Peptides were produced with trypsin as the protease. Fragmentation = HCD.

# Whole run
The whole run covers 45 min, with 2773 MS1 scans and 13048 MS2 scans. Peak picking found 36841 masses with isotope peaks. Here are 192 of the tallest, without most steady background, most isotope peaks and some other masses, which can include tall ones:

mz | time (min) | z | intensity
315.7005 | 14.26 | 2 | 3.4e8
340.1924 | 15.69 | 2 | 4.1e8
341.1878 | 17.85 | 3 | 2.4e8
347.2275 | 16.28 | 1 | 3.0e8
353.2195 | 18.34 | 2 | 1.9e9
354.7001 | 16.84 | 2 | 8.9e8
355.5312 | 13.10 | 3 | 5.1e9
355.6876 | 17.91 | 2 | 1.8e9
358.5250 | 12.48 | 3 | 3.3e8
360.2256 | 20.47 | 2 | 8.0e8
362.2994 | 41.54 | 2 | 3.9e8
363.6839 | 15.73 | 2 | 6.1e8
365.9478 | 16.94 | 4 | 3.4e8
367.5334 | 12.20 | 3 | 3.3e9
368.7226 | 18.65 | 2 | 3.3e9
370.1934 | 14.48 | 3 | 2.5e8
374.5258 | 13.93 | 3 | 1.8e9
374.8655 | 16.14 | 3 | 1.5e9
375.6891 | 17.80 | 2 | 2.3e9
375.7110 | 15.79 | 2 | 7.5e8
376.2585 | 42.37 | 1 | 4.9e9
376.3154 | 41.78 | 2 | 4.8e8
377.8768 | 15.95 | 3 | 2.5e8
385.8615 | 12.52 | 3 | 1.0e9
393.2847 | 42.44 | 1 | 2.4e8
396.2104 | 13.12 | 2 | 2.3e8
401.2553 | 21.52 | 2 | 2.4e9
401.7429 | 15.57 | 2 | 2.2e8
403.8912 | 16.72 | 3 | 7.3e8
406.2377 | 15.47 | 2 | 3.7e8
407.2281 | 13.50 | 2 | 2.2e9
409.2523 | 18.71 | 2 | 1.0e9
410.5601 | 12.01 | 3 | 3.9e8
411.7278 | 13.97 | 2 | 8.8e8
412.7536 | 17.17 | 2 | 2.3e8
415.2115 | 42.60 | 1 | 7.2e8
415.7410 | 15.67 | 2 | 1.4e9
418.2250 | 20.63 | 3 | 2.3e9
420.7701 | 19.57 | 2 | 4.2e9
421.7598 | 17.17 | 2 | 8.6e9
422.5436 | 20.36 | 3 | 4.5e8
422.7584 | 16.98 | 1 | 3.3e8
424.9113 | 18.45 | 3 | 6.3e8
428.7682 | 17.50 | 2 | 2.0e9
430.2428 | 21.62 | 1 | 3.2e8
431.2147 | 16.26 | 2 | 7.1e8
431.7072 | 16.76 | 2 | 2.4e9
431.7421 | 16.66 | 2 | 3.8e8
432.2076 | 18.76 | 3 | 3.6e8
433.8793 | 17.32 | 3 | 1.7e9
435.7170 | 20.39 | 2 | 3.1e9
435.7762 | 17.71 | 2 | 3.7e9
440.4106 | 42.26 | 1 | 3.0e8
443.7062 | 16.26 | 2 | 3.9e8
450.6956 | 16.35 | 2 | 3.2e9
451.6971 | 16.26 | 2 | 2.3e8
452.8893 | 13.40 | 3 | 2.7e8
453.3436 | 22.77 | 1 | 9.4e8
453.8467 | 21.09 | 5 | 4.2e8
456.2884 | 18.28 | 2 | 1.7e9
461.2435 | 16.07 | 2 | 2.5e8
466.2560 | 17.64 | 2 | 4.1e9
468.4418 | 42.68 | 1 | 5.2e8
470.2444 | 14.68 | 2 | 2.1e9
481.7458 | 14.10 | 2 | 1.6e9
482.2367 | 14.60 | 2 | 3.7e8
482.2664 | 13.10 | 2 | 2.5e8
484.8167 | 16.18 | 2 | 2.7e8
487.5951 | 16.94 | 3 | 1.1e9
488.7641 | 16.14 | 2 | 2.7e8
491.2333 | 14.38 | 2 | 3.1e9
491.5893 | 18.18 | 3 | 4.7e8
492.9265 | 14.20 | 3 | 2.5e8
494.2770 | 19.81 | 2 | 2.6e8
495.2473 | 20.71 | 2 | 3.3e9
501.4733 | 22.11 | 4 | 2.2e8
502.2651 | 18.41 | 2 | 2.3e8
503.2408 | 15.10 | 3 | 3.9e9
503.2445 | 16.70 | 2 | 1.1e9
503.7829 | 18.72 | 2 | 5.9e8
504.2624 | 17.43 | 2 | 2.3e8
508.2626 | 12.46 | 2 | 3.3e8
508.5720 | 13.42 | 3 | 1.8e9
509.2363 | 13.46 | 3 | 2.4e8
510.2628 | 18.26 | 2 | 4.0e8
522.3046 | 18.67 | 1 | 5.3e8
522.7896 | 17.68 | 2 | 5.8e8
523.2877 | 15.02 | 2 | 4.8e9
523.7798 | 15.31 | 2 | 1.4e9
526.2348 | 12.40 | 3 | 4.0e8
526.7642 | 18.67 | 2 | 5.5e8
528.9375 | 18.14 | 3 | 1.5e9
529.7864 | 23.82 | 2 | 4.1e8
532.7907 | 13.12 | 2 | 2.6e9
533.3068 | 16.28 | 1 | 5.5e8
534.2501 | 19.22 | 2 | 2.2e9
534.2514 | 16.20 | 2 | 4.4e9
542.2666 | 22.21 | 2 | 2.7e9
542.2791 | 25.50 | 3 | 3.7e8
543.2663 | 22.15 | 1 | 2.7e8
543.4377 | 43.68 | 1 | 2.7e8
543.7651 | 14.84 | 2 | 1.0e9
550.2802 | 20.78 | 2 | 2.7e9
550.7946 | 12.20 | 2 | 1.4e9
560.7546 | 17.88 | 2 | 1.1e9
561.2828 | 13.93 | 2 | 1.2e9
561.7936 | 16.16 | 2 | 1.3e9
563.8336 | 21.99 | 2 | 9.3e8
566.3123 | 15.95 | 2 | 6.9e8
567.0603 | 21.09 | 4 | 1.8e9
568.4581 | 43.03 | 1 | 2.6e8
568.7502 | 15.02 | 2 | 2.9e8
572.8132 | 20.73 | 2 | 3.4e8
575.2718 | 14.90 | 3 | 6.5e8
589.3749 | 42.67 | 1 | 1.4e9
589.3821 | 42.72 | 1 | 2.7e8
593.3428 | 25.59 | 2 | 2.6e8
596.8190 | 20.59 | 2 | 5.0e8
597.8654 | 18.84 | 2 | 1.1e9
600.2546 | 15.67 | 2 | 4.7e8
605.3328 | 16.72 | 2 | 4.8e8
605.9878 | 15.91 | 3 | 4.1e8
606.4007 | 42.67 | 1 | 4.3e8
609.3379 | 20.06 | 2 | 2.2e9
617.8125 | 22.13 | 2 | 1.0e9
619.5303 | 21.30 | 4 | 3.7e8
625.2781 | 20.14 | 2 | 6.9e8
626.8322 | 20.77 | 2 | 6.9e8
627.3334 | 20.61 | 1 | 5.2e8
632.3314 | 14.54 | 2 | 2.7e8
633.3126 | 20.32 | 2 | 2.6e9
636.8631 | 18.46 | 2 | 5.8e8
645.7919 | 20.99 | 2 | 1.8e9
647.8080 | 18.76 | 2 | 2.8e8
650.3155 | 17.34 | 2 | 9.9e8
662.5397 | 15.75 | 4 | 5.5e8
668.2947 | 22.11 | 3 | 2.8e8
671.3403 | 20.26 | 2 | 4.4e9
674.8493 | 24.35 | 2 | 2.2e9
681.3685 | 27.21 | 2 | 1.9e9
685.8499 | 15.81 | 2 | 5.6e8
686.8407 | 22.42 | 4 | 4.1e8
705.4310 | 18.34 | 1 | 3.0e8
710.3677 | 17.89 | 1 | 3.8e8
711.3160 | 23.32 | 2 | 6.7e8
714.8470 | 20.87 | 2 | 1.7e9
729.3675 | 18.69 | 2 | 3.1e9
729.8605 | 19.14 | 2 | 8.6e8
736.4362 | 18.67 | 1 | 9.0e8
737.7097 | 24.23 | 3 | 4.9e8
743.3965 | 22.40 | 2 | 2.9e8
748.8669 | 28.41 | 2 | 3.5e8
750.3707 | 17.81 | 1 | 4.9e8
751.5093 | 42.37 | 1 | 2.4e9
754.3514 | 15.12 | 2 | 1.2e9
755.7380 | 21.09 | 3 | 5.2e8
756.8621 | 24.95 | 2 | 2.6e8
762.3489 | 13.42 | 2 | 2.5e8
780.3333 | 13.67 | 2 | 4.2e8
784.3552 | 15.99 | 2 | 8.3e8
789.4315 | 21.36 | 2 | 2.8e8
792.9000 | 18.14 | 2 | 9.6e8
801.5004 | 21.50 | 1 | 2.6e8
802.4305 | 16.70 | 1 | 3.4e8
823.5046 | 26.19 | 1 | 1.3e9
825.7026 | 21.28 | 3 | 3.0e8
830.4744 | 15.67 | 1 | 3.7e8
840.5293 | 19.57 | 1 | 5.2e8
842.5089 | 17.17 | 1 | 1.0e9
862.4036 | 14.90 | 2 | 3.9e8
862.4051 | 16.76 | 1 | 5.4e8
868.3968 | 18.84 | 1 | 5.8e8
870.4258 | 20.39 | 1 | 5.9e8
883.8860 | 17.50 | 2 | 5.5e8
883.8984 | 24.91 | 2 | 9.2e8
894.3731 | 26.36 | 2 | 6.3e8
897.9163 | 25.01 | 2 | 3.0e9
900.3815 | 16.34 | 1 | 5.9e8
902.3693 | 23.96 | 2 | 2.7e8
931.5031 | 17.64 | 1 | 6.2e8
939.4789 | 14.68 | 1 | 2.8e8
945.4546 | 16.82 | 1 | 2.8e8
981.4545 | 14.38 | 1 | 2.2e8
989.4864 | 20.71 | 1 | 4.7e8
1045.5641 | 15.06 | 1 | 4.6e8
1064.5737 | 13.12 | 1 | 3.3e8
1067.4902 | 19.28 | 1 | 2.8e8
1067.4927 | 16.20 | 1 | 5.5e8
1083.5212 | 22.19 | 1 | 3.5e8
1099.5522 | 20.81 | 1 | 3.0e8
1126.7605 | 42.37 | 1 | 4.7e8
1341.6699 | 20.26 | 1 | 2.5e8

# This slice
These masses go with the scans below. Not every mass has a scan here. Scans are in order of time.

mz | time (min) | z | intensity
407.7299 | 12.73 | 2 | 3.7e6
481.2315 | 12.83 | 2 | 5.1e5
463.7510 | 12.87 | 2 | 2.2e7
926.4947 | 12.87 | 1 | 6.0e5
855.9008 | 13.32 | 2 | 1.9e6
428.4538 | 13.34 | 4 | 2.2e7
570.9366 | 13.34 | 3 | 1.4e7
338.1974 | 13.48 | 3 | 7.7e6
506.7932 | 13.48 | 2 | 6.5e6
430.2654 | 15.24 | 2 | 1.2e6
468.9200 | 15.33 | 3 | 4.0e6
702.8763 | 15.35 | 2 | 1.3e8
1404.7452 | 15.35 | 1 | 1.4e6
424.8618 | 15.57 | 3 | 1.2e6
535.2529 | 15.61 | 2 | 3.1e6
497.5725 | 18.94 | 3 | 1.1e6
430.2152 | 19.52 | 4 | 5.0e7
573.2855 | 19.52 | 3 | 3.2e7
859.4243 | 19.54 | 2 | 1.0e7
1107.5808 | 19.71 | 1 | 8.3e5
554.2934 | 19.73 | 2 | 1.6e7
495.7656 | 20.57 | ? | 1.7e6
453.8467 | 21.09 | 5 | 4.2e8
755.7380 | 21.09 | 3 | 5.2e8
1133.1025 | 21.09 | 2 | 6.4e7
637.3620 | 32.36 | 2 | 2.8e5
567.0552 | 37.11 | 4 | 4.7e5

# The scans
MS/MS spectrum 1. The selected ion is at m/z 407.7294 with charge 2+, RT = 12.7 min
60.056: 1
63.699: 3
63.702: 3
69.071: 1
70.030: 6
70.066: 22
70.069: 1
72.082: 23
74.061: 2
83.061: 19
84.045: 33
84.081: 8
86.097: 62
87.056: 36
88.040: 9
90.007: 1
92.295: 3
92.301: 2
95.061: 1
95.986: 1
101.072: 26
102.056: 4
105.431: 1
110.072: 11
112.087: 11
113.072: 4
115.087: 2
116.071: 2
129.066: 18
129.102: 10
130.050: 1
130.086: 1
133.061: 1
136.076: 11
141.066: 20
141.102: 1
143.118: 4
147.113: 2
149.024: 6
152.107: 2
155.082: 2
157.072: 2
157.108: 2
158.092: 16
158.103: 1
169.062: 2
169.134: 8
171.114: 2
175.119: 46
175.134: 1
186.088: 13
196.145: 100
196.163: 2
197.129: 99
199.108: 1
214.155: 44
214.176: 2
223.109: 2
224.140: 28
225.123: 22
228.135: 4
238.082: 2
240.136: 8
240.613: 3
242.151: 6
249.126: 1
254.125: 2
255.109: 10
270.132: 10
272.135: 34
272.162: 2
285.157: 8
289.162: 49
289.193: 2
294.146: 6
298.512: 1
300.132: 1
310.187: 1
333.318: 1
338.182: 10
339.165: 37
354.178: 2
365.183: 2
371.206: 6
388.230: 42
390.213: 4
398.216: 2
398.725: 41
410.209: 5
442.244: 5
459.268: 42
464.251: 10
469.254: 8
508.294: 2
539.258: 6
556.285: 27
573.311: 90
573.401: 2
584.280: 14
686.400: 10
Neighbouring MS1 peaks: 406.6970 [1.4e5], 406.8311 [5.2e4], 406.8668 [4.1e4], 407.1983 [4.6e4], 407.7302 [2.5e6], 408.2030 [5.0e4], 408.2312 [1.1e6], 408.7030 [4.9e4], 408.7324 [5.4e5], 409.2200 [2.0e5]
Peptide call: QLNAVNR (prob. 99%)
Annotation:
- 573.31: y(5)
- 86.10: immonium L/I
- 289.16: y(2)
- 175.12: y(1)
- 214.16: a(2)
- 388.23: y(3)
- 459.27: y(4)
- 398.73: precursor-H2O++
- 339.17: b(3)-NH3
- 87.06: immonium N
- 272.14: y(2)-NH3
- 84.05: immonium Q-NH3
- 224.14: b(2)-H2O
- 556.29: y(5)-NH3
- 101.07: a(1)
- 72.08: immonium V
- 225.12: b(2)-NH3
- 158.09: y(1)-NH3
- 186.09: NA internal
- 112.09: immonium R-NH3
- 338.18: b(3)-H2O
- 686.40: y(6)
- 285.16: NAV internal
- 371.21: y(3)-NH3
- 242.15: b(2)
- 442.24: y(4)-NH3
- 228.14: LN internal
- 143.12: AV-CO internal
- 171.11: AV internal
- 157.11: y(1)-H2O

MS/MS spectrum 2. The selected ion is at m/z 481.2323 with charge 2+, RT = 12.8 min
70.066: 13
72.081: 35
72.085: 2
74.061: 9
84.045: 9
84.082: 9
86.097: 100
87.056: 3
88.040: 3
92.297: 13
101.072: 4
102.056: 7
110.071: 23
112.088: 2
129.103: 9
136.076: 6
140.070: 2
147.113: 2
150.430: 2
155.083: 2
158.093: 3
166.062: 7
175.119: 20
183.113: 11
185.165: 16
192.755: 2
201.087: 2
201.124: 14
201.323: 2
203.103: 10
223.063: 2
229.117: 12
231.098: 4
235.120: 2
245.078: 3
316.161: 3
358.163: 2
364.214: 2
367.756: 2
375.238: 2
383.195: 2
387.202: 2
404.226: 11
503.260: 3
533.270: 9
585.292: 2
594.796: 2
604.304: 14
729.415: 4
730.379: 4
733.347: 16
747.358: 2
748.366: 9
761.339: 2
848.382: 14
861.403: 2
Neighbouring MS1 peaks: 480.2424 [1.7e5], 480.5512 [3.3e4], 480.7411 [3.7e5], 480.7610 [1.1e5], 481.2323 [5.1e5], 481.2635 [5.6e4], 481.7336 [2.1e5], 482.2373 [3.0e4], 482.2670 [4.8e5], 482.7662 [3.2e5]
Peptide call: LDEAEASAR (prob. 99%)
Annotation:
- 86.10: immonium L/I
- 175.12: y(1)
- 733.35: y(7)
- 848.38: y(8)
- 201.12: a(2)
- 604.30: y(6)
- 229.12: b(2)
- 404.23: y(4)
- 533.27: y(5)
- 84.05: immonium E-H2O
- 102.06: immonium E
- 158.09: y(1)-NH3
- 88.04: immonium D
- 245.08: DE internal
- 316.16: y(3)-NH3
- 387.20: y(4)-NH3
- 201.09: EA internal
- 358.16: b(3)
- 112.09: immonium R-NH3

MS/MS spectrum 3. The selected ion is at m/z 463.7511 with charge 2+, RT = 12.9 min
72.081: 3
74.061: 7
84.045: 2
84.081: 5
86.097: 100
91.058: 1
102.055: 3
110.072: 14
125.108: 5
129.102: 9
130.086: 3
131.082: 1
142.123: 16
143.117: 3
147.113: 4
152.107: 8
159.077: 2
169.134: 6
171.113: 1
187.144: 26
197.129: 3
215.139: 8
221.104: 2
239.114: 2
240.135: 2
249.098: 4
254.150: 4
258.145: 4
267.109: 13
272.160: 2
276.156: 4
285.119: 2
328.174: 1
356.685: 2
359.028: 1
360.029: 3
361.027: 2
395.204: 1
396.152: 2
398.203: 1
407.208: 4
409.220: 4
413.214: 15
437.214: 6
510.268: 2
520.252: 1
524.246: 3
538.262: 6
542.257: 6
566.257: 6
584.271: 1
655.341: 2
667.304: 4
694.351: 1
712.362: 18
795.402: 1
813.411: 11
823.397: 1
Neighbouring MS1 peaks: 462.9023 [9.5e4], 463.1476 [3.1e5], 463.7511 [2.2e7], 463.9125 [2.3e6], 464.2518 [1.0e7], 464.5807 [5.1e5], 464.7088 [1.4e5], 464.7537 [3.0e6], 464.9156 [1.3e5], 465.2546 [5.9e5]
Peptide call: LTGLEHEK (prob. 99%)
Annotation:
- 86.10: immonium L/I
- 187.14: a(2)
- 712.36: y(6)
- 413.21: y(3)
- 110.07: immonium H
- 267.11: EH internal
- 813.41: y(7)
- 129.10: y(1)-H2O
- 215.14: b(2)
- 74.06: immonium T
- 542.26: y(4)
- 437.21: GLEH internal
- 84.08: immonium K-NH3
- 276.16: y(2)
- 249.10: EH-H2O internal
- 258.15: y(2)-H2O
- 407.21: y(7)++
- 254.15: b(3)-H2O
- 147.11: y(1)
- 102.06: immonium E
- 524.25: y(4)-H2O
- 197.13: b(2)-H2O
- 143.12: GL-CO internal
- 130.09: y(1)-NH3
- 396.15: EHE internal
- 655.34: y(5)
- 239.11: EH-CO internal
- 84.05: immonium E-H2O
- 356.69: y(6)++
- 159.08: TG internal
- 272.16: b(3)
- 171.11: GL internal
- 395.20: y(3)-H2O
- 398.20: y(7)-H2O++
- 694.35: y(6)-H2O
- 131.08: TG-CO internal
- 328.17: y(5)++
- 795.40: y(7)-H2O

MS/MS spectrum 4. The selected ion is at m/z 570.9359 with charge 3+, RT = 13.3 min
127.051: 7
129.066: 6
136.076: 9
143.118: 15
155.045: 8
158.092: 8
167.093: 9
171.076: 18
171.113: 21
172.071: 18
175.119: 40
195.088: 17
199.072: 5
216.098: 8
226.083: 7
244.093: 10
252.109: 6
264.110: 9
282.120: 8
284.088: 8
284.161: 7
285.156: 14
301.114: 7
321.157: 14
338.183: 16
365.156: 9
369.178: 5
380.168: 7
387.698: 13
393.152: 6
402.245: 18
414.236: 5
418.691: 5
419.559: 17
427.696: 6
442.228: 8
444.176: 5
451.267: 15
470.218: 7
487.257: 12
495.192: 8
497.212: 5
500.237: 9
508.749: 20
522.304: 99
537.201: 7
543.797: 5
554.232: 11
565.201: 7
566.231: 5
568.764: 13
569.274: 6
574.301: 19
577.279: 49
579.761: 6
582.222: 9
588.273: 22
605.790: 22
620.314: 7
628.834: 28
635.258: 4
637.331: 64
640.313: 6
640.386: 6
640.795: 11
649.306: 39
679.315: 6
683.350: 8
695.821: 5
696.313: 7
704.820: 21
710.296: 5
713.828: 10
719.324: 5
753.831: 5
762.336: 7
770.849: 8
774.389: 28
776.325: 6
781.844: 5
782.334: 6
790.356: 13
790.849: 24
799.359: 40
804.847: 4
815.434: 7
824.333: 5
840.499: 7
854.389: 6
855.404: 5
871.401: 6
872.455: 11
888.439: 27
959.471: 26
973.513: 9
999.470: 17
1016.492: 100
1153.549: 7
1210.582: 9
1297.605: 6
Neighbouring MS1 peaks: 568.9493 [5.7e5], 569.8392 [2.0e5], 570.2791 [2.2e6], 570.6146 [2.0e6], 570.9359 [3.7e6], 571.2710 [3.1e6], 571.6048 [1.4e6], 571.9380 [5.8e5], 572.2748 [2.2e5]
Peptide call: LGNESGHGANHDALYR (prob. 99%)
Annotation:
- 1016.49: y(9)
- 522.30: y(4)
- 637.33: y(5)
- 577.28: y(10)++
- 175.12: y(1)
- 799.36: y(15)++
- 649.31: y(12)++
- 774.39: y(6)
- 888.44: y(7)
- 959.47: y(8)
- 790.85: y(15)-NH3++
- 605.79: y(11)++
- 704.82: y(13)-H2O++
- 171.11: b(2)
- 508.75: y(9)++
- 172.07: GN internal
- 195.09: GH internal
- 999.47: y(9)-NH3
- 338.18: y(2)
- 451.27: y(3)
- 143.12: a(2)
- 285.16: b(3)
- 321.16: y(2)-NH3
- 568.76: y(10)-NH3++
- 387.70: y(6)++
- 790.36: y(15)-H2O++
- 640.80: y(12)-NH3++
- 244.09: NE internal
- 713.83: y(13)++
- 167.09: GH-CO internal
- 1210.58: y(11)
- 264.11: SGH-H2O internal
- 136.08: immonium Y
- 500.24: y(9)-NH3++
- 282.12: SGH internal
- 770.85: y(14)++
- 216.10: NE-CO internal
- 158.09: y(1)-NH3
- 301.11: GNE internal
- 1153.55: y(10)
- 380.17: HGAN internal
- 762.34: y(14)-NH3++
- 226.08: NE-H2O internal
- 252.11: NH internal
- 871.40: y(7)-NH3
- 129.07: GA internal
- 1297.61: y(12)

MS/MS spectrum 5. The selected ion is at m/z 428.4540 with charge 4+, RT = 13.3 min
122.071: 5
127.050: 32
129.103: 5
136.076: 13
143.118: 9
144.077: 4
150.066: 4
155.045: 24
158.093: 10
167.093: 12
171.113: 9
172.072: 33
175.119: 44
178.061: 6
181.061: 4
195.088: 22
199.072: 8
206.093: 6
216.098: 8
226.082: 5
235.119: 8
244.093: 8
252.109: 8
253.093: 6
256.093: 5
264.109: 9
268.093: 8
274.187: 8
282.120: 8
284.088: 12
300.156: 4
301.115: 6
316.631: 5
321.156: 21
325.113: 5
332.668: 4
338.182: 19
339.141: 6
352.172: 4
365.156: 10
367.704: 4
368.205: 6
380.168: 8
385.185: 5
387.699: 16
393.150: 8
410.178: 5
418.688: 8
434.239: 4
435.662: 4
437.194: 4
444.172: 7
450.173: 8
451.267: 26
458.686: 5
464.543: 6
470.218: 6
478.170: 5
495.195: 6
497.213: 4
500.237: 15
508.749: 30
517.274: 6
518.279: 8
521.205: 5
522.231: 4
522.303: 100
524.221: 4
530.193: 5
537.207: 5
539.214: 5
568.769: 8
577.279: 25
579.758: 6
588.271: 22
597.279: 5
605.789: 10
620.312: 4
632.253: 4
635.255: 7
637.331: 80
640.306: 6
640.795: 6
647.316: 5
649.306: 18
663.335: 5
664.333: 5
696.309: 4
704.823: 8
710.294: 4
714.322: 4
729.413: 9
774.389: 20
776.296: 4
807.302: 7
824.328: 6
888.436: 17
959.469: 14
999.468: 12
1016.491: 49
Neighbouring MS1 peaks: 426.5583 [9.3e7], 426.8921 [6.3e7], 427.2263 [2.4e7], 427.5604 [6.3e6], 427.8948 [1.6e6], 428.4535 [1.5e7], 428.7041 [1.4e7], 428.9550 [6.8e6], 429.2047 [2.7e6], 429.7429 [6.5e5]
Same neutral mass as scan 4, in a different charge state and at about the same time. Shared peaks include that scan's y(6)++, y(7), y(8), y(9), y(9)++, y(10)++, y(11)++ and y(12)++.
Peptide call: LGNESGHGANHDALYR (prob. 99%)
Annotation:
- 522.30: y(4)
- 637.33: y(5)
- 1016.49: y(9)
- 175.12: y(1)
- 172.07: GN internal
- 508.75: y(9)++
- 451.27: y(3)
- 577.28: y(10)++
- 195.09: GH internal
- 321.16: y(2)-NH3
- 774.39: y(6)
- 338.18: y(2)
- 649.31: y(12)++
- 888.44: y(7)
- 387.70: y(6)++
- 500.24: y(9)-NH3++
- 959.47: y(8)
- 136.08: immonium Y
- 999.47: y(9)-NH3
- 167.09: GH-CO internal
- 158.09: y(1)-NH3
- 605.79: y(11)++
- 171.11: b(2)
- 143.12: a(2)
- 264.11: SGH-H2O internal
- 282.12: SGH internal
- 704.82: y(13)-H2O++
- 216.10: NE-CO internal
- 244.09: NE internal
- 252.11: NH internal
- 380.17: HGAN internal
- 568.77: y(10)-NH3++
- 640.80: y(12)-NH3++
- 640.31: y(12)-H2O++
- 253.09: HD internal
- 301.12: GNE internal
- 339.14: SGHG internal
- 385.19: y(10)+++
- 226.08: NE-H2O internal
- 597.28: y(11)-NH3++
- 300.16: DAL internal
- 144.08: GN-CO internal
- 434.24: y(3)-NH3

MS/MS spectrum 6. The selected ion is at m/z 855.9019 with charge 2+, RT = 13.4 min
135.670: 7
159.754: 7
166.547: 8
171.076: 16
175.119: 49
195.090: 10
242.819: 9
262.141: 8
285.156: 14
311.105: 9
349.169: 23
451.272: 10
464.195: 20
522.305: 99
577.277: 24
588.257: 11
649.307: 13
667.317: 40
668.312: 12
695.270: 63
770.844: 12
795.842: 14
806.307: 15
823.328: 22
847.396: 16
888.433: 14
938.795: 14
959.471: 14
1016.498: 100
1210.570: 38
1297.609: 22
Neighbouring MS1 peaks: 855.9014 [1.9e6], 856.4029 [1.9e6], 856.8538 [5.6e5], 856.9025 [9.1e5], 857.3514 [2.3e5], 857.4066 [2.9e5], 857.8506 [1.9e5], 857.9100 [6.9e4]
The same neutral mass as scan 5, in a different charge state and at about the same time. Recurring here: that scan's y(1), y(3), y(4), y(7), y(8), y(9), y(10)++ and y(12)++.
Peptide call: LGNESGHGANHDALYR (prob. 99%)
Annotation:
- 1016.50: y(9)
- 522.31: y(4)
- 175.12: y(1)
- 1210.57: y(11)
- 577.28: y(10)++
- 1297.61: y(12)
- 847.40: precursor-NH3++
- 285.16: b(3)
- 888.43: y(7)
- 959.47: y(8)
- 649.31: y(12)++
- 770.84: y(14)++
- 451.27: y(3)
- 195.09: GH internal

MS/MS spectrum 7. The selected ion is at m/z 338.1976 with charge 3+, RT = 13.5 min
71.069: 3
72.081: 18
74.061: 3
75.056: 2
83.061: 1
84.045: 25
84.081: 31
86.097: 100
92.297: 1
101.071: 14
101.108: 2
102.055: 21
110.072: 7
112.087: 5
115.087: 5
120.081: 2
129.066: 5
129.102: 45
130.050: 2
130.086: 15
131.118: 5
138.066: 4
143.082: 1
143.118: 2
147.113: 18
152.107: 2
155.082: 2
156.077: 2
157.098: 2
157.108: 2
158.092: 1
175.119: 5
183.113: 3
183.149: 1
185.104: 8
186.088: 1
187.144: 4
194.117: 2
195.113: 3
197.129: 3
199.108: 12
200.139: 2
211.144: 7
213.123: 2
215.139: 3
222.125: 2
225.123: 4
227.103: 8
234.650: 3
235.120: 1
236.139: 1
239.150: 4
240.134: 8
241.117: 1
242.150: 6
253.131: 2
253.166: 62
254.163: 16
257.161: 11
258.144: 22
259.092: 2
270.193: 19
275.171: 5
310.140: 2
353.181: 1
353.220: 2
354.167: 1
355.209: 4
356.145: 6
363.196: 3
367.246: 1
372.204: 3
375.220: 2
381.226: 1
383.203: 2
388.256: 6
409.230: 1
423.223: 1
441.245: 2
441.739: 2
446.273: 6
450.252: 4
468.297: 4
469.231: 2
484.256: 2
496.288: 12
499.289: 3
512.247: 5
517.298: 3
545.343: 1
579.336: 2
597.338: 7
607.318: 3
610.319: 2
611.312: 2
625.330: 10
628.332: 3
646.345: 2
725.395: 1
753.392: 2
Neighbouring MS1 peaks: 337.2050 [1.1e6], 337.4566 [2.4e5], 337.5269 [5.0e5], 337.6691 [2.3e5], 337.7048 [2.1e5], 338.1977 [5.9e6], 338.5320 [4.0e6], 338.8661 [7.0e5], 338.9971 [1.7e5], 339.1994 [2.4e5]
Peptide call: LRPEELQK (prob. 99%)
Annotation:
- 86.10: immonium L/I
- 253.17: b(2)-NH3
- 129.10: y(1)-H2O
- 84.08: immonium K-NH3
- 84.05: immonium E-H2O
- 258.14: y(2)-NH3
- 102.06: immonium E
- 270.19: b(2)
- 147.11: y(1)
- 254.16: RP internal
- 130.09: y(1)-NH3
- 101.07: immonium Q
- 199.11: PE-CO internal
- 496.29: b(4)
- 257.16: y(2)-H2O
- 625.33: b(5)
- 240.13: b(4)-NH3++
- 227.10: PE internal
- 597.34: a(5)
- 356.15: PEE internal
- 242.15: LQ internal
- 388.26: y(3)
- 275.17: y(2)
- 512.25: RPEE internal
- 112.09: immonium R-NH3
- 175.12: b(3)-H2O++
- 450.25: y(7)++
- 517.30: y(4)
- 74.06: y(1)++
- 628.33: y(5)-H2O
- 607.32: b(5)-H2O
- 363.20: y(6)-H2O++
- 499.29: y(4)-H2O
- 372.20: y(6)++
- 383.20: RPE internal
- 646.35: y(5)
- 441.74: y(7)-NH3++
- 441.25: y(7)-H2O++
- 101.11: immonium K
- 469.23: PEEL internal
- 259.09: EE internal
- 367.25: b(3)

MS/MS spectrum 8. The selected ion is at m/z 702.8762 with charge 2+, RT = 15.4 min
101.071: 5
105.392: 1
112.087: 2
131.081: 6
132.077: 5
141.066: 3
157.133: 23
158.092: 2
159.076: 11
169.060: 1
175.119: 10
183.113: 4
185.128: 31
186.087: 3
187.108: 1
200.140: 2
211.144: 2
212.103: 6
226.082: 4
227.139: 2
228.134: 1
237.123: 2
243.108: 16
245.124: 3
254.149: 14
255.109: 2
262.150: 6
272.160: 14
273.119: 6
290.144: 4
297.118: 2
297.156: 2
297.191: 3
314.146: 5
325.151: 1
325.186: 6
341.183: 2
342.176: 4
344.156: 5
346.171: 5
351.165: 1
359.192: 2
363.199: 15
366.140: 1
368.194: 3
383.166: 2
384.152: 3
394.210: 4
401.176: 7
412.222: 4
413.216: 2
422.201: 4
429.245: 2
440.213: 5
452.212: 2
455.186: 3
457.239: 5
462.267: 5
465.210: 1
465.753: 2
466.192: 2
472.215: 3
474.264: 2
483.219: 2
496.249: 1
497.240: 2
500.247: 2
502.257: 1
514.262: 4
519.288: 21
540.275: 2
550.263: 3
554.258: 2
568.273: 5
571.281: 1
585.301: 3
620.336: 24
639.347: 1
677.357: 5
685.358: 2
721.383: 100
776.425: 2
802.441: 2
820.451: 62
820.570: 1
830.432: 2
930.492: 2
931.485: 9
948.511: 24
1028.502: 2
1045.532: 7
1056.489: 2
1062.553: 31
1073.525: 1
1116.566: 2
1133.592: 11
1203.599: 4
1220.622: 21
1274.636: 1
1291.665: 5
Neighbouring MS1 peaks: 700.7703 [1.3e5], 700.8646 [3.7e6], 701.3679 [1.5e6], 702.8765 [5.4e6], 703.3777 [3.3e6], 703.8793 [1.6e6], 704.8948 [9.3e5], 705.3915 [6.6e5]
Peptide call: IASANQVTTGVTSR (prob. 99%)
Annotation:
- 721.38: y(7)
- 820.45: y(8)
- 1062.55: y(10)
- 185.13: b(2)
- 620.34: y(6)
- 948.51: y(9)
- 157.13: a(2)
- 519.29: y(5)
- 1220.62: y(12)
- 243.11: NQ internal
- 363.20: y(3)
- 272.16: b(3)
- 254.15: b(3)-H2O
- 159.08: AS internal
- 1133.59: y(11)
- 175.12: y(1)
- 931.49: y(9)-NH3
- 1045.53: y(10)-NH3
- 401.18: SANQ internal
- 273.12: SAN internal
- 325.19: b(4)-H2O
- 262.15: y(2)
- 131.08: AS-CO internal
- 314.15: ANQ internal
- 346.17: y(3)-NH3
- 344.16: ASAN internal
- 1291.67: y(13)
- 457.24: b(5)
- 568.27: b(6)-NH3
- 101.07: immonium Q
- 462.27: y(4)
- 440.21: b(5)-NH3
- 1203.60: y(12)-NH3
- 342.18: NQV internal
- 585.30: b(6)
- 186.09: AN internal
- 245.12: y(2)-NH3
- 141.07: AS-H2O internal
- 802.44: y(8)-H2O
- 255.11: SAN-H2O internal
- 1116.57: y(11)-NH3
- 158.09: y(1)-NH3
- 930.49: y(9)-H2O
- 465.75: y(9)-H2O++
- 359.19: VTTG internal
- 200.14: QV-CO internal
- 413.22: ANQV internal
- 429.25: a(5)
- 112.09: immonium R-NH3
- 228.13: QV internal
- 1274.64: y(13)-NH3
- 502.26: y(5)-NH3

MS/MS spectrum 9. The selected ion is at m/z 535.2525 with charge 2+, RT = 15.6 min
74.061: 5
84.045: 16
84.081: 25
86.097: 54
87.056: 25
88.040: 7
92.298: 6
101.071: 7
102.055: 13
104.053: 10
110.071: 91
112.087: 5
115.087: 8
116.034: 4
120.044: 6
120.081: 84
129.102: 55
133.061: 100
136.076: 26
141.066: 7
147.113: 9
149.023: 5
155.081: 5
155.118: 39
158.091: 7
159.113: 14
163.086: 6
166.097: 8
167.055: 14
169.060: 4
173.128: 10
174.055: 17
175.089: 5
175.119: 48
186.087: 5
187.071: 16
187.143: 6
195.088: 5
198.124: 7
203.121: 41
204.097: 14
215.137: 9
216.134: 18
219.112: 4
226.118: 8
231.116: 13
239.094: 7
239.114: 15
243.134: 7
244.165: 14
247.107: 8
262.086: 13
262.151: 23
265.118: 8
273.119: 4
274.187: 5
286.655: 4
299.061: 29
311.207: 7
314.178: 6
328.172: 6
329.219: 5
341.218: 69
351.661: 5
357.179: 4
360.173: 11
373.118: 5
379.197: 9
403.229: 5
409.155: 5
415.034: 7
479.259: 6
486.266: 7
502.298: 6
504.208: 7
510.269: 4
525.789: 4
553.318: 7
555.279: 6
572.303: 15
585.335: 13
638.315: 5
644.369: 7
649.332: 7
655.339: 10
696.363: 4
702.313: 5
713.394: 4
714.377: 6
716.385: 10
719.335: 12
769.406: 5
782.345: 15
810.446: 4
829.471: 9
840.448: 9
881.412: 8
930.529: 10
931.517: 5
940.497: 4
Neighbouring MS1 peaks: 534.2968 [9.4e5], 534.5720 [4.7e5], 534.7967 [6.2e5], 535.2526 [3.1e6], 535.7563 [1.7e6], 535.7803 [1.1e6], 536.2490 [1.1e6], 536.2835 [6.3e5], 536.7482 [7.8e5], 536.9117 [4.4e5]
Peptide call: SKLENM[+15.9949]FAN (prob. 99%)
Annotation:
- 133.06: y(1)
- 120.08: immonium F
- 86.10: immonium L/I
- 87.06: immonium N
- 84.08: immonium K-NH3
- 216.13: b(2)
- 84.05: immonium E-H2O
- 187.07: y(2)-NH3
- 572.30: b(5)
- 204.10: y(2)
- 102.06: immonium E
- 719.34: b(6)
- 360.17: b(6)++
- 655.34: b(6)-CH4SO
- 104.05: immonium M
- 504.21: LENM[+15.9949] internal
- 311.21: b(3)-H2O
- 198.12: b(2)-H2O
- 555.28: b(5)-NH3
- 186.09: y(2)-H2O
- 329.22: b(3)
- 702.31: b(6)-NH3
- 351.66: b(6)-NH3++
- 409.16: NM[+15.9949]F internal
- 357.18: LEN internal
- 286.66: b(5)++
- 116.03: y(1)-NH3

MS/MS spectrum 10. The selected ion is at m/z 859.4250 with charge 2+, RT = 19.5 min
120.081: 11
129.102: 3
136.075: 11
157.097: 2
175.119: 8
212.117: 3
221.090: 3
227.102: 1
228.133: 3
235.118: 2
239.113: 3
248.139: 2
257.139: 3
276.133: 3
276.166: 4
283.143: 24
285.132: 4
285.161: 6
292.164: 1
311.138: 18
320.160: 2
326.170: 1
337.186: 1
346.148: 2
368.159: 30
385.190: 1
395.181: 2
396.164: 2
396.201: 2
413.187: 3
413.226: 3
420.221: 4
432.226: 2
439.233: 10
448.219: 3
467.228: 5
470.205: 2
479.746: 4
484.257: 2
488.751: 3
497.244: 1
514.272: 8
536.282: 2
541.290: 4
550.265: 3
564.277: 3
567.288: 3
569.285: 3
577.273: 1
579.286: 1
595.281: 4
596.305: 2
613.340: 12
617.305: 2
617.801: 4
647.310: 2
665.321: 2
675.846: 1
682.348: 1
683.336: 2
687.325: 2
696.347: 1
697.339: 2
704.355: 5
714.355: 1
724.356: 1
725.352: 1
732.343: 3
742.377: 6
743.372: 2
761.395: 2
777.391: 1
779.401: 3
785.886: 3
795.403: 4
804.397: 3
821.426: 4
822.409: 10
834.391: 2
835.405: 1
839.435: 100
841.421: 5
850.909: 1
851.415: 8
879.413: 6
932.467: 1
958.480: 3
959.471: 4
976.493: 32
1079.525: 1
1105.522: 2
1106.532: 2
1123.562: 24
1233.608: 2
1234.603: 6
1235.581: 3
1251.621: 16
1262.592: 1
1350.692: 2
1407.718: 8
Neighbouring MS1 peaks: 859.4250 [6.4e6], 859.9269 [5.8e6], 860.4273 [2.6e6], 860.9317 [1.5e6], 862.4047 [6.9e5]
Peptide call: FYGVQFHPEVTHTR (prob. 99%)
Annotation:
- 839.44: y(7)
- 976.49: y(8)
- 368.16: b(3)
- 283.14: a(2)
- 1123.56: y(9)
- 311.14: b(2)
- 1251.62: y(10)
- 613.34: y(5)
- 136.08: immonium Y
- 120.08: immonium F
- 439.23: a(4)
- 822.41: y(7)-NH3
- 175.12: y(1)
- 851.42: a(7)
- 1407.72: y(12)
- 514.27: y(4)
- 742.38: y(6)
- 879.41: b(7)
- 1234.60: y(10)-NH3
- 704.36: y(12)++
- 467.23: b(4)
- 821.43: y(7)-H2O
- 617.80: y(10)-NH3++
- 595.28: b(5)
- 285.13: FH internal
- 479.75: y(8)-H2O++
- 420.22: y(7)++
- 959.47: y(8)-NH3
- 276.17: y(2)
- 488.75: y(8)++
- 129.10: GV-CO internal
- 564.28: PEVTH internal
- 448.22: YGVQ internal
- 228.13: VQ internal
- 413.23: y(3)
- 239.11: TH internal
- 257.14: FH-CO internal
- 785.89: y(13)++
- 221.09: YG internal
- 958.48: y(8)-H2O
- 276.13: QF internal
- 567.29: a(5)
- 157.10: GV internal
- 320.16: YGV internal
- 432.23: GVQF internal
- 665.32: PEVTHT internal
- 1233.61: y(10)-H2O
- 1106.53: y(9)-NH3
- 248.14: QF-CO internal
- 1350.69: y(11)
- 396.20: y(3)-NH3
- 235.12: HP internal
- 617.31: y(10)-H2O++
- 725.35: y(6)-NH3
- 227.10: PE internal
- 850.91: precursor-NH3++
- 497.24: y(4)-NH3
- 326.17: PEV internal
- 577.27: b(5)-H2O
- 675.85: y(11)++

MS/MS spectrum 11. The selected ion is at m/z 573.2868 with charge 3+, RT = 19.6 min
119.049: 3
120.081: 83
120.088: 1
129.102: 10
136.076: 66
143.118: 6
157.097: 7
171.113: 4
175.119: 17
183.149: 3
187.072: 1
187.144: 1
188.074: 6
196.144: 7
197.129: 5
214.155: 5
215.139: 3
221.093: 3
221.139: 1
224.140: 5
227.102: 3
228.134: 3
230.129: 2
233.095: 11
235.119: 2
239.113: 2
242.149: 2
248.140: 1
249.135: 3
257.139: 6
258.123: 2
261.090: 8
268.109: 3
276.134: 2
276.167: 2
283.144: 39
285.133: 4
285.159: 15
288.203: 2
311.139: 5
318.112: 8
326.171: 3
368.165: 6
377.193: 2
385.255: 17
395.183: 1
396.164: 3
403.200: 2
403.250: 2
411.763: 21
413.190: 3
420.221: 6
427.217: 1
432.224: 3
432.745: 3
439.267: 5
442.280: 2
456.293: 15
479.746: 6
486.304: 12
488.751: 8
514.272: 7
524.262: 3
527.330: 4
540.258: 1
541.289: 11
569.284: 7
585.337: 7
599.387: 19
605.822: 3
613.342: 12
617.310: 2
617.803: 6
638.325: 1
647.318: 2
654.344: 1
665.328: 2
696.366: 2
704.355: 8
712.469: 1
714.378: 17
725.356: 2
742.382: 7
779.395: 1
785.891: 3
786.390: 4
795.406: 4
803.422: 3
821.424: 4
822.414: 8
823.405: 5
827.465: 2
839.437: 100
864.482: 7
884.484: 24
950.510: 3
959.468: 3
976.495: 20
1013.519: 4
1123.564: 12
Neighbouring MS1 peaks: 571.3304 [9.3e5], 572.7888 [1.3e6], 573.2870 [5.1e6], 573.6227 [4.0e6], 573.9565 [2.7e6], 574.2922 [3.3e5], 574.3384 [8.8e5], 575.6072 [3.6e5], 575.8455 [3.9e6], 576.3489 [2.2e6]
Same neutral mass as scan 10, in a different charge state and at about the same time. Recurring here: that scan's y(6), y(7), y(7)++, y(8), y(8)++, y(9), y(12)++ and y(13)++.
Peptide call: FYGVQFHPEVTHTR (prob. 99%)
Annotation:
- 839.44: y(7)
- 120.08: immonium F
- 136.08: immonium Y
- 283.14: a(2)
- 976.50: y(8)
- 175.12: y(1)
- 1123.56: y(9)
- 613.34: y(5)
- 129.10: GV-CO internal
- 488.75: y(8)++
- 822.41: y(7)-NH3
- 704.36: y(12)++
- 157.10: GV internal
- 514.27: y(4)
- 742.38: y(6)
- 617.80: y(10)-NH3++
- 420.22: y(7)++
- 257.14: FH-CO internal
- 368.17: b(3)
- 479.75: y(8)-H2O++
- 311.14: b(2)
- 285.13: FH internal
- 821.42: y(7)-H2O
- 786.39: y(13)++ 13C
- 228.13: VQ internal
- 785.89: y(13)++
- 524.26: y(13)+++
- 432.22: GVQF internal
- 221.09: YG internal
- 413.19: QFH internal
- 326.17: PEV internal
- 227.10: PE internal
- 959.47: y(8)-NH3
- 235.12: HP internal
- 276.13: QF internal
- 239.11: TH internal
- 617.31: y(10)-H2O++
- 665.33: PEVTHT internal
- 725.36: y(6)-NH3
- 276.17: y(2)
- 248.14: QF-CO internal
- 427.22: PEVT internal

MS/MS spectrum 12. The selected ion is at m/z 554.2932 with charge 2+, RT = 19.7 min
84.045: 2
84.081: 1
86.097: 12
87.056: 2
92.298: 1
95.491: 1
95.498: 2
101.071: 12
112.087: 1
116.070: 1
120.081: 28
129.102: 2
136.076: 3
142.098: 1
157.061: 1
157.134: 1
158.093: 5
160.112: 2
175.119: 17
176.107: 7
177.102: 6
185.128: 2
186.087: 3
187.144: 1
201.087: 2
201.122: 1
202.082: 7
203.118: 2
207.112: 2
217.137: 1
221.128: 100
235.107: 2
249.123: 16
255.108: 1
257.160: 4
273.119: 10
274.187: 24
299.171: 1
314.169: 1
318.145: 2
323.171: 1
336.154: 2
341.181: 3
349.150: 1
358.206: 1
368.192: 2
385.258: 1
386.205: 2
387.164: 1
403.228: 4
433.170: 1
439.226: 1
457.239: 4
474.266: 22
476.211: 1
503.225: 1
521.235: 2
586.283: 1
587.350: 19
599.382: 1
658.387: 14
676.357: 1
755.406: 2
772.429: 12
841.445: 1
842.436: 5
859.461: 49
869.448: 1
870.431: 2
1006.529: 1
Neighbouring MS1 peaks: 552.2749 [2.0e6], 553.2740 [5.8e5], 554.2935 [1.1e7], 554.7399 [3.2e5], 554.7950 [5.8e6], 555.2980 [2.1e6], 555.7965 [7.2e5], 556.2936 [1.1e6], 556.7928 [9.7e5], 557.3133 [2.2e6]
Peptide call: TFSNAIAEVR (prob. 99%)
Annotation:
- 221.13: a(2)
- 859.46: y(8)
- 120.08: immonium F
- 274.19: y(2)
- 474.27: y(4)
- 587.35: y(5)
- 175.12: y(1)
- 249.12: b(2)
- 658.39: y(6)
- 772.43: y(7)
- 86.10: immonium L/I
- 273.12: SNA internal
- 202.08: SN internal
- 158.09: y(1)-NH3
- 842.44: y(8)-NH3
- 257.16: y(2)-NH3
- 457.24: y(4)-NH3
- 403.23: y(3)
- 186.09: NA internal
- 386.21: y(3)-NH3
- 318.15: b(3)-H2O
- 84.05: immonium E-H2O
- 521.24: b(5)
- 201.09: AE internal
- 755.41: y(7)-NH3
- 235.11: FS internal
- 207.11: FS-CO internal
- 185.13: AI internal
- 87.06: immonium N
- 336.15: b(3)
- 314.17: IAE internal
- 299.17: NAI internal
- 255.11: SNA-H2O internal
- 841.45: y(8)-H2O
- 157.13: AI-CO internal
- 433.17: b(4)-NH3
- 112.09: immonium R-NH3
- 503.23: b(5)-H2O
- 349.15: FSN internal
- 1006.53: y(9)

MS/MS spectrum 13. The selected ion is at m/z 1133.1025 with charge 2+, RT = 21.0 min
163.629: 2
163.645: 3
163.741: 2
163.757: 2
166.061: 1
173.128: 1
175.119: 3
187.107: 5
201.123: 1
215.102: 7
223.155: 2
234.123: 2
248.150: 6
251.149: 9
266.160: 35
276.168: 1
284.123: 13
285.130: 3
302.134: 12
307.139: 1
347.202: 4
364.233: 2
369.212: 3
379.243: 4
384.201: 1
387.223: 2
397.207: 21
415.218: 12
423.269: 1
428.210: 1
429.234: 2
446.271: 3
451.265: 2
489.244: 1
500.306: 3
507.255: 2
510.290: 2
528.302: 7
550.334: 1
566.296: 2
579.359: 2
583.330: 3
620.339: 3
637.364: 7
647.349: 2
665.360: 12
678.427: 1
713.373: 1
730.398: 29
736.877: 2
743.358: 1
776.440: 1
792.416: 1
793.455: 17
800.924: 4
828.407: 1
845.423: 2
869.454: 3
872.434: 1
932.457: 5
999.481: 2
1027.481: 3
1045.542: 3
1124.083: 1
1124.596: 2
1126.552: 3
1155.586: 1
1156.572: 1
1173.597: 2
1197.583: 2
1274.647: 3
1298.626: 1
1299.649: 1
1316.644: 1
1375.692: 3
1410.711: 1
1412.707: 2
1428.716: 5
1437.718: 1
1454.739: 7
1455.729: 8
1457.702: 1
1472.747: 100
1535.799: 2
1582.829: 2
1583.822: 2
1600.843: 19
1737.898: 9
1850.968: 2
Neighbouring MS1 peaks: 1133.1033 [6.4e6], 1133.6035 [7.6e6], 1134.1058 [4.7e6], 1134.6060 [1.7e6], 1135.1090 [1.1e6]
Peptide call: DVSLLHKPTTQISDFHVATR (prob. 99%)
Annotation:
- 1472.75: y(13)
- 266.16: HK internal
- 730.40: y(6)
- 397.21: b(4)-H2O
- 1600.84: y(14)
- 793.46: b(7)
- 284.12: b(3)-H2O
- 665.36: b(6)
- 415.22: b(4)
- 302.13: b(3)
- 251.15: LH internal
- 1737.90: y(15)
- 1455.73: y(13)-NH3
- 528.30: b(5)
- 1454.74: y(13)-H2O
- 637.36: a(6)
- 215.10: b(2)
- 932.46: y(8)
- 187.11: a(2)
- 379.24: LHK internal
- 347.20: y(3)
- 800.92: y(14)++
- 583.33: y(5)
- 1375.69: y(12)
- 1045.54: y(9)
- 869.45: y(15)++
- 1274.65: y(11)
- 446.27: y(4)
- 175.12: y(1)
- 500.31: a(5)
- 1173.60: y(10)
- 223.16: LH-CO internal
- 1583.82: y(14)-NH3
- 1124.60: precursor-NH3++
- 387.22: a(4)
- 451.27: SLLH internal
- 845.42: y(7)
- 647.35: b(6)-H2O
- 736.88: y(13)++
- 1582.83: y(14)-H2O
- 364.23: LLH internal
- 1850.97: y(16)
- 1535.80: b(14)
- 510.29: b(5)-H2O
- 201.12: SL internal
- 1156.57: y(10)-NH3
- 792.42: y(14)-NH3++
- 1155.59: y(10)-H2O
- 384.20: FHV internal
- 428.21: PTTQ internal
- 713.37: y(6)-NH3
- 173.13: SL-CO internal
- 276.17: y(2)

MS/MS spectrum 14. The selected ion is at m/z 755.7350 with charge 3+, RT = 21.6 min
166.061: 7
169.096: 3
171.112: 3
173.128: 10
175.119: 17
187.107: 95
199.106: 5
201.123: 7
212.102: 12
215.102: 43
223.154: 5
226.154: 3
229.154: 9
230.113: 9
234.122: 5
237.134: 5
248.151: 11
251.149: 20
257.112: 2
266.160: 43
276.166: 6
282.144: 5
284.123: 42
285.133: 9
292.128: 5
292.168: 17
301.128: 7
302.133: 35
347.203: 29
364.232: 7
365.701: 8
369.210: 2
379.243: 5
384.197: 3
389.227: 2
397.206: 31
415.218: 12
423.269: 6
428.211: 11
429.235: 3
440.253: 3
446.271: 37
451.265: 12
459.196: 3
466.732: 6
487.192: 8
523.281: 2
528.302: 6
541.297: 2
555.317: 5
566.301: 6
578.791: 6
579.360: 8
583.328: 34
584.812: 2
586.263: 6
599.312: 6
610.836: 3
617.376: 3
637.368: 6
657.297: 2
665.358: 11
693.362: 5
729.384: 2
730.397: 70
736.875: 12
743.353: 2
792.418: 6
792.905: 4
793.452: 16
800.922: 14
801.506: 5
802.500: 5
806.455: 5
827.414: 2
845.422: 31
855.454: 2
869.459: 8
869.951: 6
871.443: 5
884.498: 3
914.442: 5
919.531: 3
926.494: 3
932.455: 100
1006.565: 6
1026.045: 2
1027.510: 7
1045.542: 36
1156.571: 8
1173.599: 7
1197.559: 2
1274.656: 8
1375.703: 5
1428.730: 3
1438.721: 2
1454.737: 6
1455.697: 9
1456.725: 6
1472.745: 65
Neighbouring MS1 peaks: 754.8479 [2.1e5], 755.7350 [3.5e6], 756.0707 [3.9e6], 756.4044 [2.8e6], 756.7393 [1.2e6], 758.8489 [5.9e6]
Same neutral mass as scan 13, in a different charge state. Shared peaks include that scan's y(9), y(10), y(11), y(12), y(13), y(13)++, y(14)++ and y(15)++.
Peptide call: DVSLLHKPTTQISDFHVATR (prob. 99%)
Annotation:
- 932.46: y(8)
- 187.11: a(2)
- 730.40: y(6)
- 1472.75: y(13)
- 215.10: b(2)
- 266.16: HK internal
- 284.12: b(3)-H2O
- 446.27: y(4)
- 1045.54: y(9)
- 302.13: b(3)
- 583.33: y(5)
- 845.42: y(7)
- 397.21: b(4)-H2O
- 347.20: y(3)
- 251.15: LH internal
- 175.12: y(1)
- 292.17: y(5)++
- 793.45: b(7)
- 800.92: y(14)++
- 736.88: y(13)++
- 415.22: b(4)
- 212.10: TQ-H2O internal
- 451.27: SLLH internal
- 428.21: PTTQ internal
- 665.36: b(6)
- 173.13: SL-CO internal
- 285.13: FH internal
- 230.11: TQ internal
- 365.70: y(6)++
- 1274.66: y(11)
- 869.46: y(15)++
- 1156.57: y(10)-NH3
- 487.19: SDFH internal
- 201.12: SL internal
- 1173.60: y(10)
- 364.23: LLH internal
- 466.73: y(8)++
- 528.30: b(5)
- 792.42: y(14)-NH3++
- 566.30: y(5)-NH3
- 637.37: a(6)
- 1454.74: y(13)-H2O
- 578.79: y(10)-NH3++
- 276.17: y(2)
- 1375.70: y(12)
- 237.13: HV internal
- 379.24: LHK internal
- 914.44: y(8)-H2O
- 223.15: LH-CO internal
- 199.11: PT internal
- 171.11: VA internal
- 226.15: KP internal
- 610.84: b(11)++
- 541.30: PTTQI internal
- 827.41: y(7)-H2O
- 1026.05: y(18)++

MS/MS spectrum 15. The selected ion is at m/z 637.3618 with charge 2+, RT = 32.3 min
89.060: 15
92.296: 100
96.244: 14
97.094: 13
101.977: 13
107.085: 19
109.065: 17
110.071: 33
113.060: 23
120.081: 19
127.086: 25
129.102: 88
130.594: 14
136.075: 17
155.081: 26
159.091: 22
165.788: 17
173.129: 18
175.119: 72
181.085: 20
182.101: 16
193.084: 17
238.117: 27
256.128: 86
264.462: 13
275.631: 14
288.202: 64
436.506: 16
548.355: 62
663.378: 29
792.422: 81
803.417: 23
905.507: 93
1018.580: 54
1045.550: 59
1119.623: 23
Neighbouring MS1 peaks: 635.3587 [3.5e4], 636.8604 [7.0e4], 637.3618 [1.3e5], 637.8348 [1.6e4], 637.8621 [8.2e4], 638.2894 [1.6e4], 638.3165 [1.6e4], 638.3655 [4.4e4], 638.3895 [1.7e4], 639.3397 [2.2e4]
Peptide call: GPTLLEDFILR (prob. 99%)
Annotation:
- 905.51: y(7)
- 256.13: b(3)
- 792.42: y(6)
- 175.12: y(1)
- 288.20: y(2)
- 548.36: y(4)
- 1018.58: y(8)
- 663.38: y(5)
- 238.12: b(3)-H2O
- 155.08: b(2)
- 127.09: a(2)
- 1119.62: y(9)
- 120.08: immonium F

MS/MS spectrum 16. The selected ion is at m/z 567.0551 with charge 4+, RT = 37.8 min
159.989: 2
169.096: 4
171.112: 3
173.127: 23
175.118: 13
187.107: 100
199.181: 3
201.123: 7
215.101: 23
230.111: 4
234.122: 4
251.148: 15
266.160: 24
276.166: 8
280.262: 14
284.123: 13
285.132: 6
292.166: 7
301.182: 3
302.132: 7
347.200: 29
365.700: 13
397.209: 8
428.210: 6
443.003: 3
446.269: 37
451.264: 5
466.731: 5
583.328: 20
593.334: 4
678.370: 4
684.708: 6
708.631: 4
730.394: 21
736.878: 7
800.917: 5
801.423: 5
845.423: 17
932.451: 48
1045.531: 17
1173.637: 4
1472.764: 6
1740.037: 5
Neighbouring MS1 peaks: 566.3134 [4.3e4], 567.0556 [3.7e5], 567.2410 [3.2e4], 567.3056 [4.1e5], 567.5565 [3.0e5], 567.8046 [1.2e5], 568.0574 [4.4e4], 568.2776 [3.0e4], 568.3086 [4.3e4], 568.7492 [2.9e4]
The same neutral mass as scan 13, at another charge, but 17 min later. Shared peaks include that scan's y(5), y(6), y(7), y(8), y(9), y(13), y(13)++ and y(14)++.
Peptide call: DVSLLHKPTTQISDFHVATR (prob. 99%)
Annotation:
- 187.11: a(2)
- 932.45: y(8)
- 446.27: y(4)
- 347.20: y(3)
- 266.16: HK internal
- 215.10: b(2)
- 173.13: SL-CO internal
- 730.39: y(6)
- 583.33: y(5)
- 1045.53: y(9)
- 845.42: y(7)
- 251.15: LH internal
- 175.12: y(1)
- 284.12: b(3)-H2O
- 365.70: y(6)++
- 397.21: b(4)-H2O
- 276.17: y(2)
- 201.12: SL internal
- 302.13: b(3)
- 292.17: y(5)++
- 736.88: y(13)++
- 285.13: FH internal
- 428.21: PTTQ internal
- 1472.76: y(13)
- 801.42: y(14)++ 13C
- 451.26: SLLH internal
- 466.73: y(8)++
- 800.92: y(14)++
- 230.11: TQ internal
- 171.11: VA internal

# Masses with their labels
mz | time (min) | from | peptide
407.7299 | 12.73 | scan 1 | QLNAVNR
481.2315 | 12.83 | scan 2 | LDEAEASAR
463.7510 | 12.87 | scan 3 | LTGLEHEK
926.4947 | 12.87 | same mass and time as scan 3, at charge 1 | LTGLEHEK
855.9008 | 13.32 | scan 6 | LGNESGHGANHDALYR
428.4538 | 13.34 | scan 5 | LGNESGHGANHDALYR
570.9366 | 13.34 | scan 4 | LGNESGHGANHDALYR
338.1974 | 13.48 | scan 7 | LRPEELQK
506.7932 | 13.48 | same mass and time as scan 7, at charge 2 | LRPEELQK
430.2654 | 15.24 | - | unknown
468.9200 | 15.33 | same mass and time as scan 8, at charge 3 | IASANQVTTGVTSR
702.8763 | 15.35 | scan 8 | IASANQVTTGVTSR
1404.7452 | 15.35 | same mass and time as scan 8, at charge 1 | IASANQVTTGVTSR
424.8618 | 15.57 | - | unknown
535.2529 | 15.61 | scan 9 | SKLENM[+15.9949]FAN
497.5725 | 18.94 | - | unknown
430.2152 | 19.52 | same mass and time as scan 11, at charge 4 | FYGVQFHPEVTHTR
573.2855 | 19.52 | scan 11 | FYGVQFHPEVTHTR
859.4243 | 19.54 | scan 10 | FYGVQFHPEVTHTR
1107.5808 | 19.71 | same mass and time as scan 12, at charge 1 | TFSNAIAEVR
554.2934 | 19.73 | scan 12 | TFSNAIAEVR
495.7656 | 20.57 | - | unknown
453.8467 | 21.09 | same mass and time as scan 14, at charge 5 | DVSLLHKPTTQISDFHVATR
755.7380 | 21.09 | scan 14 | DVSLLHKPTTQISDFHVATR
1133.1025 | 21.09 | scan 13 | DVSLLHKPTTQISDFHVATR
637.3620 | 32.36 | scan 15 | GPTLLEDFILR
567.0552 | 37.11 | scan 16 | DVSLLHKPTTQISDFHVATR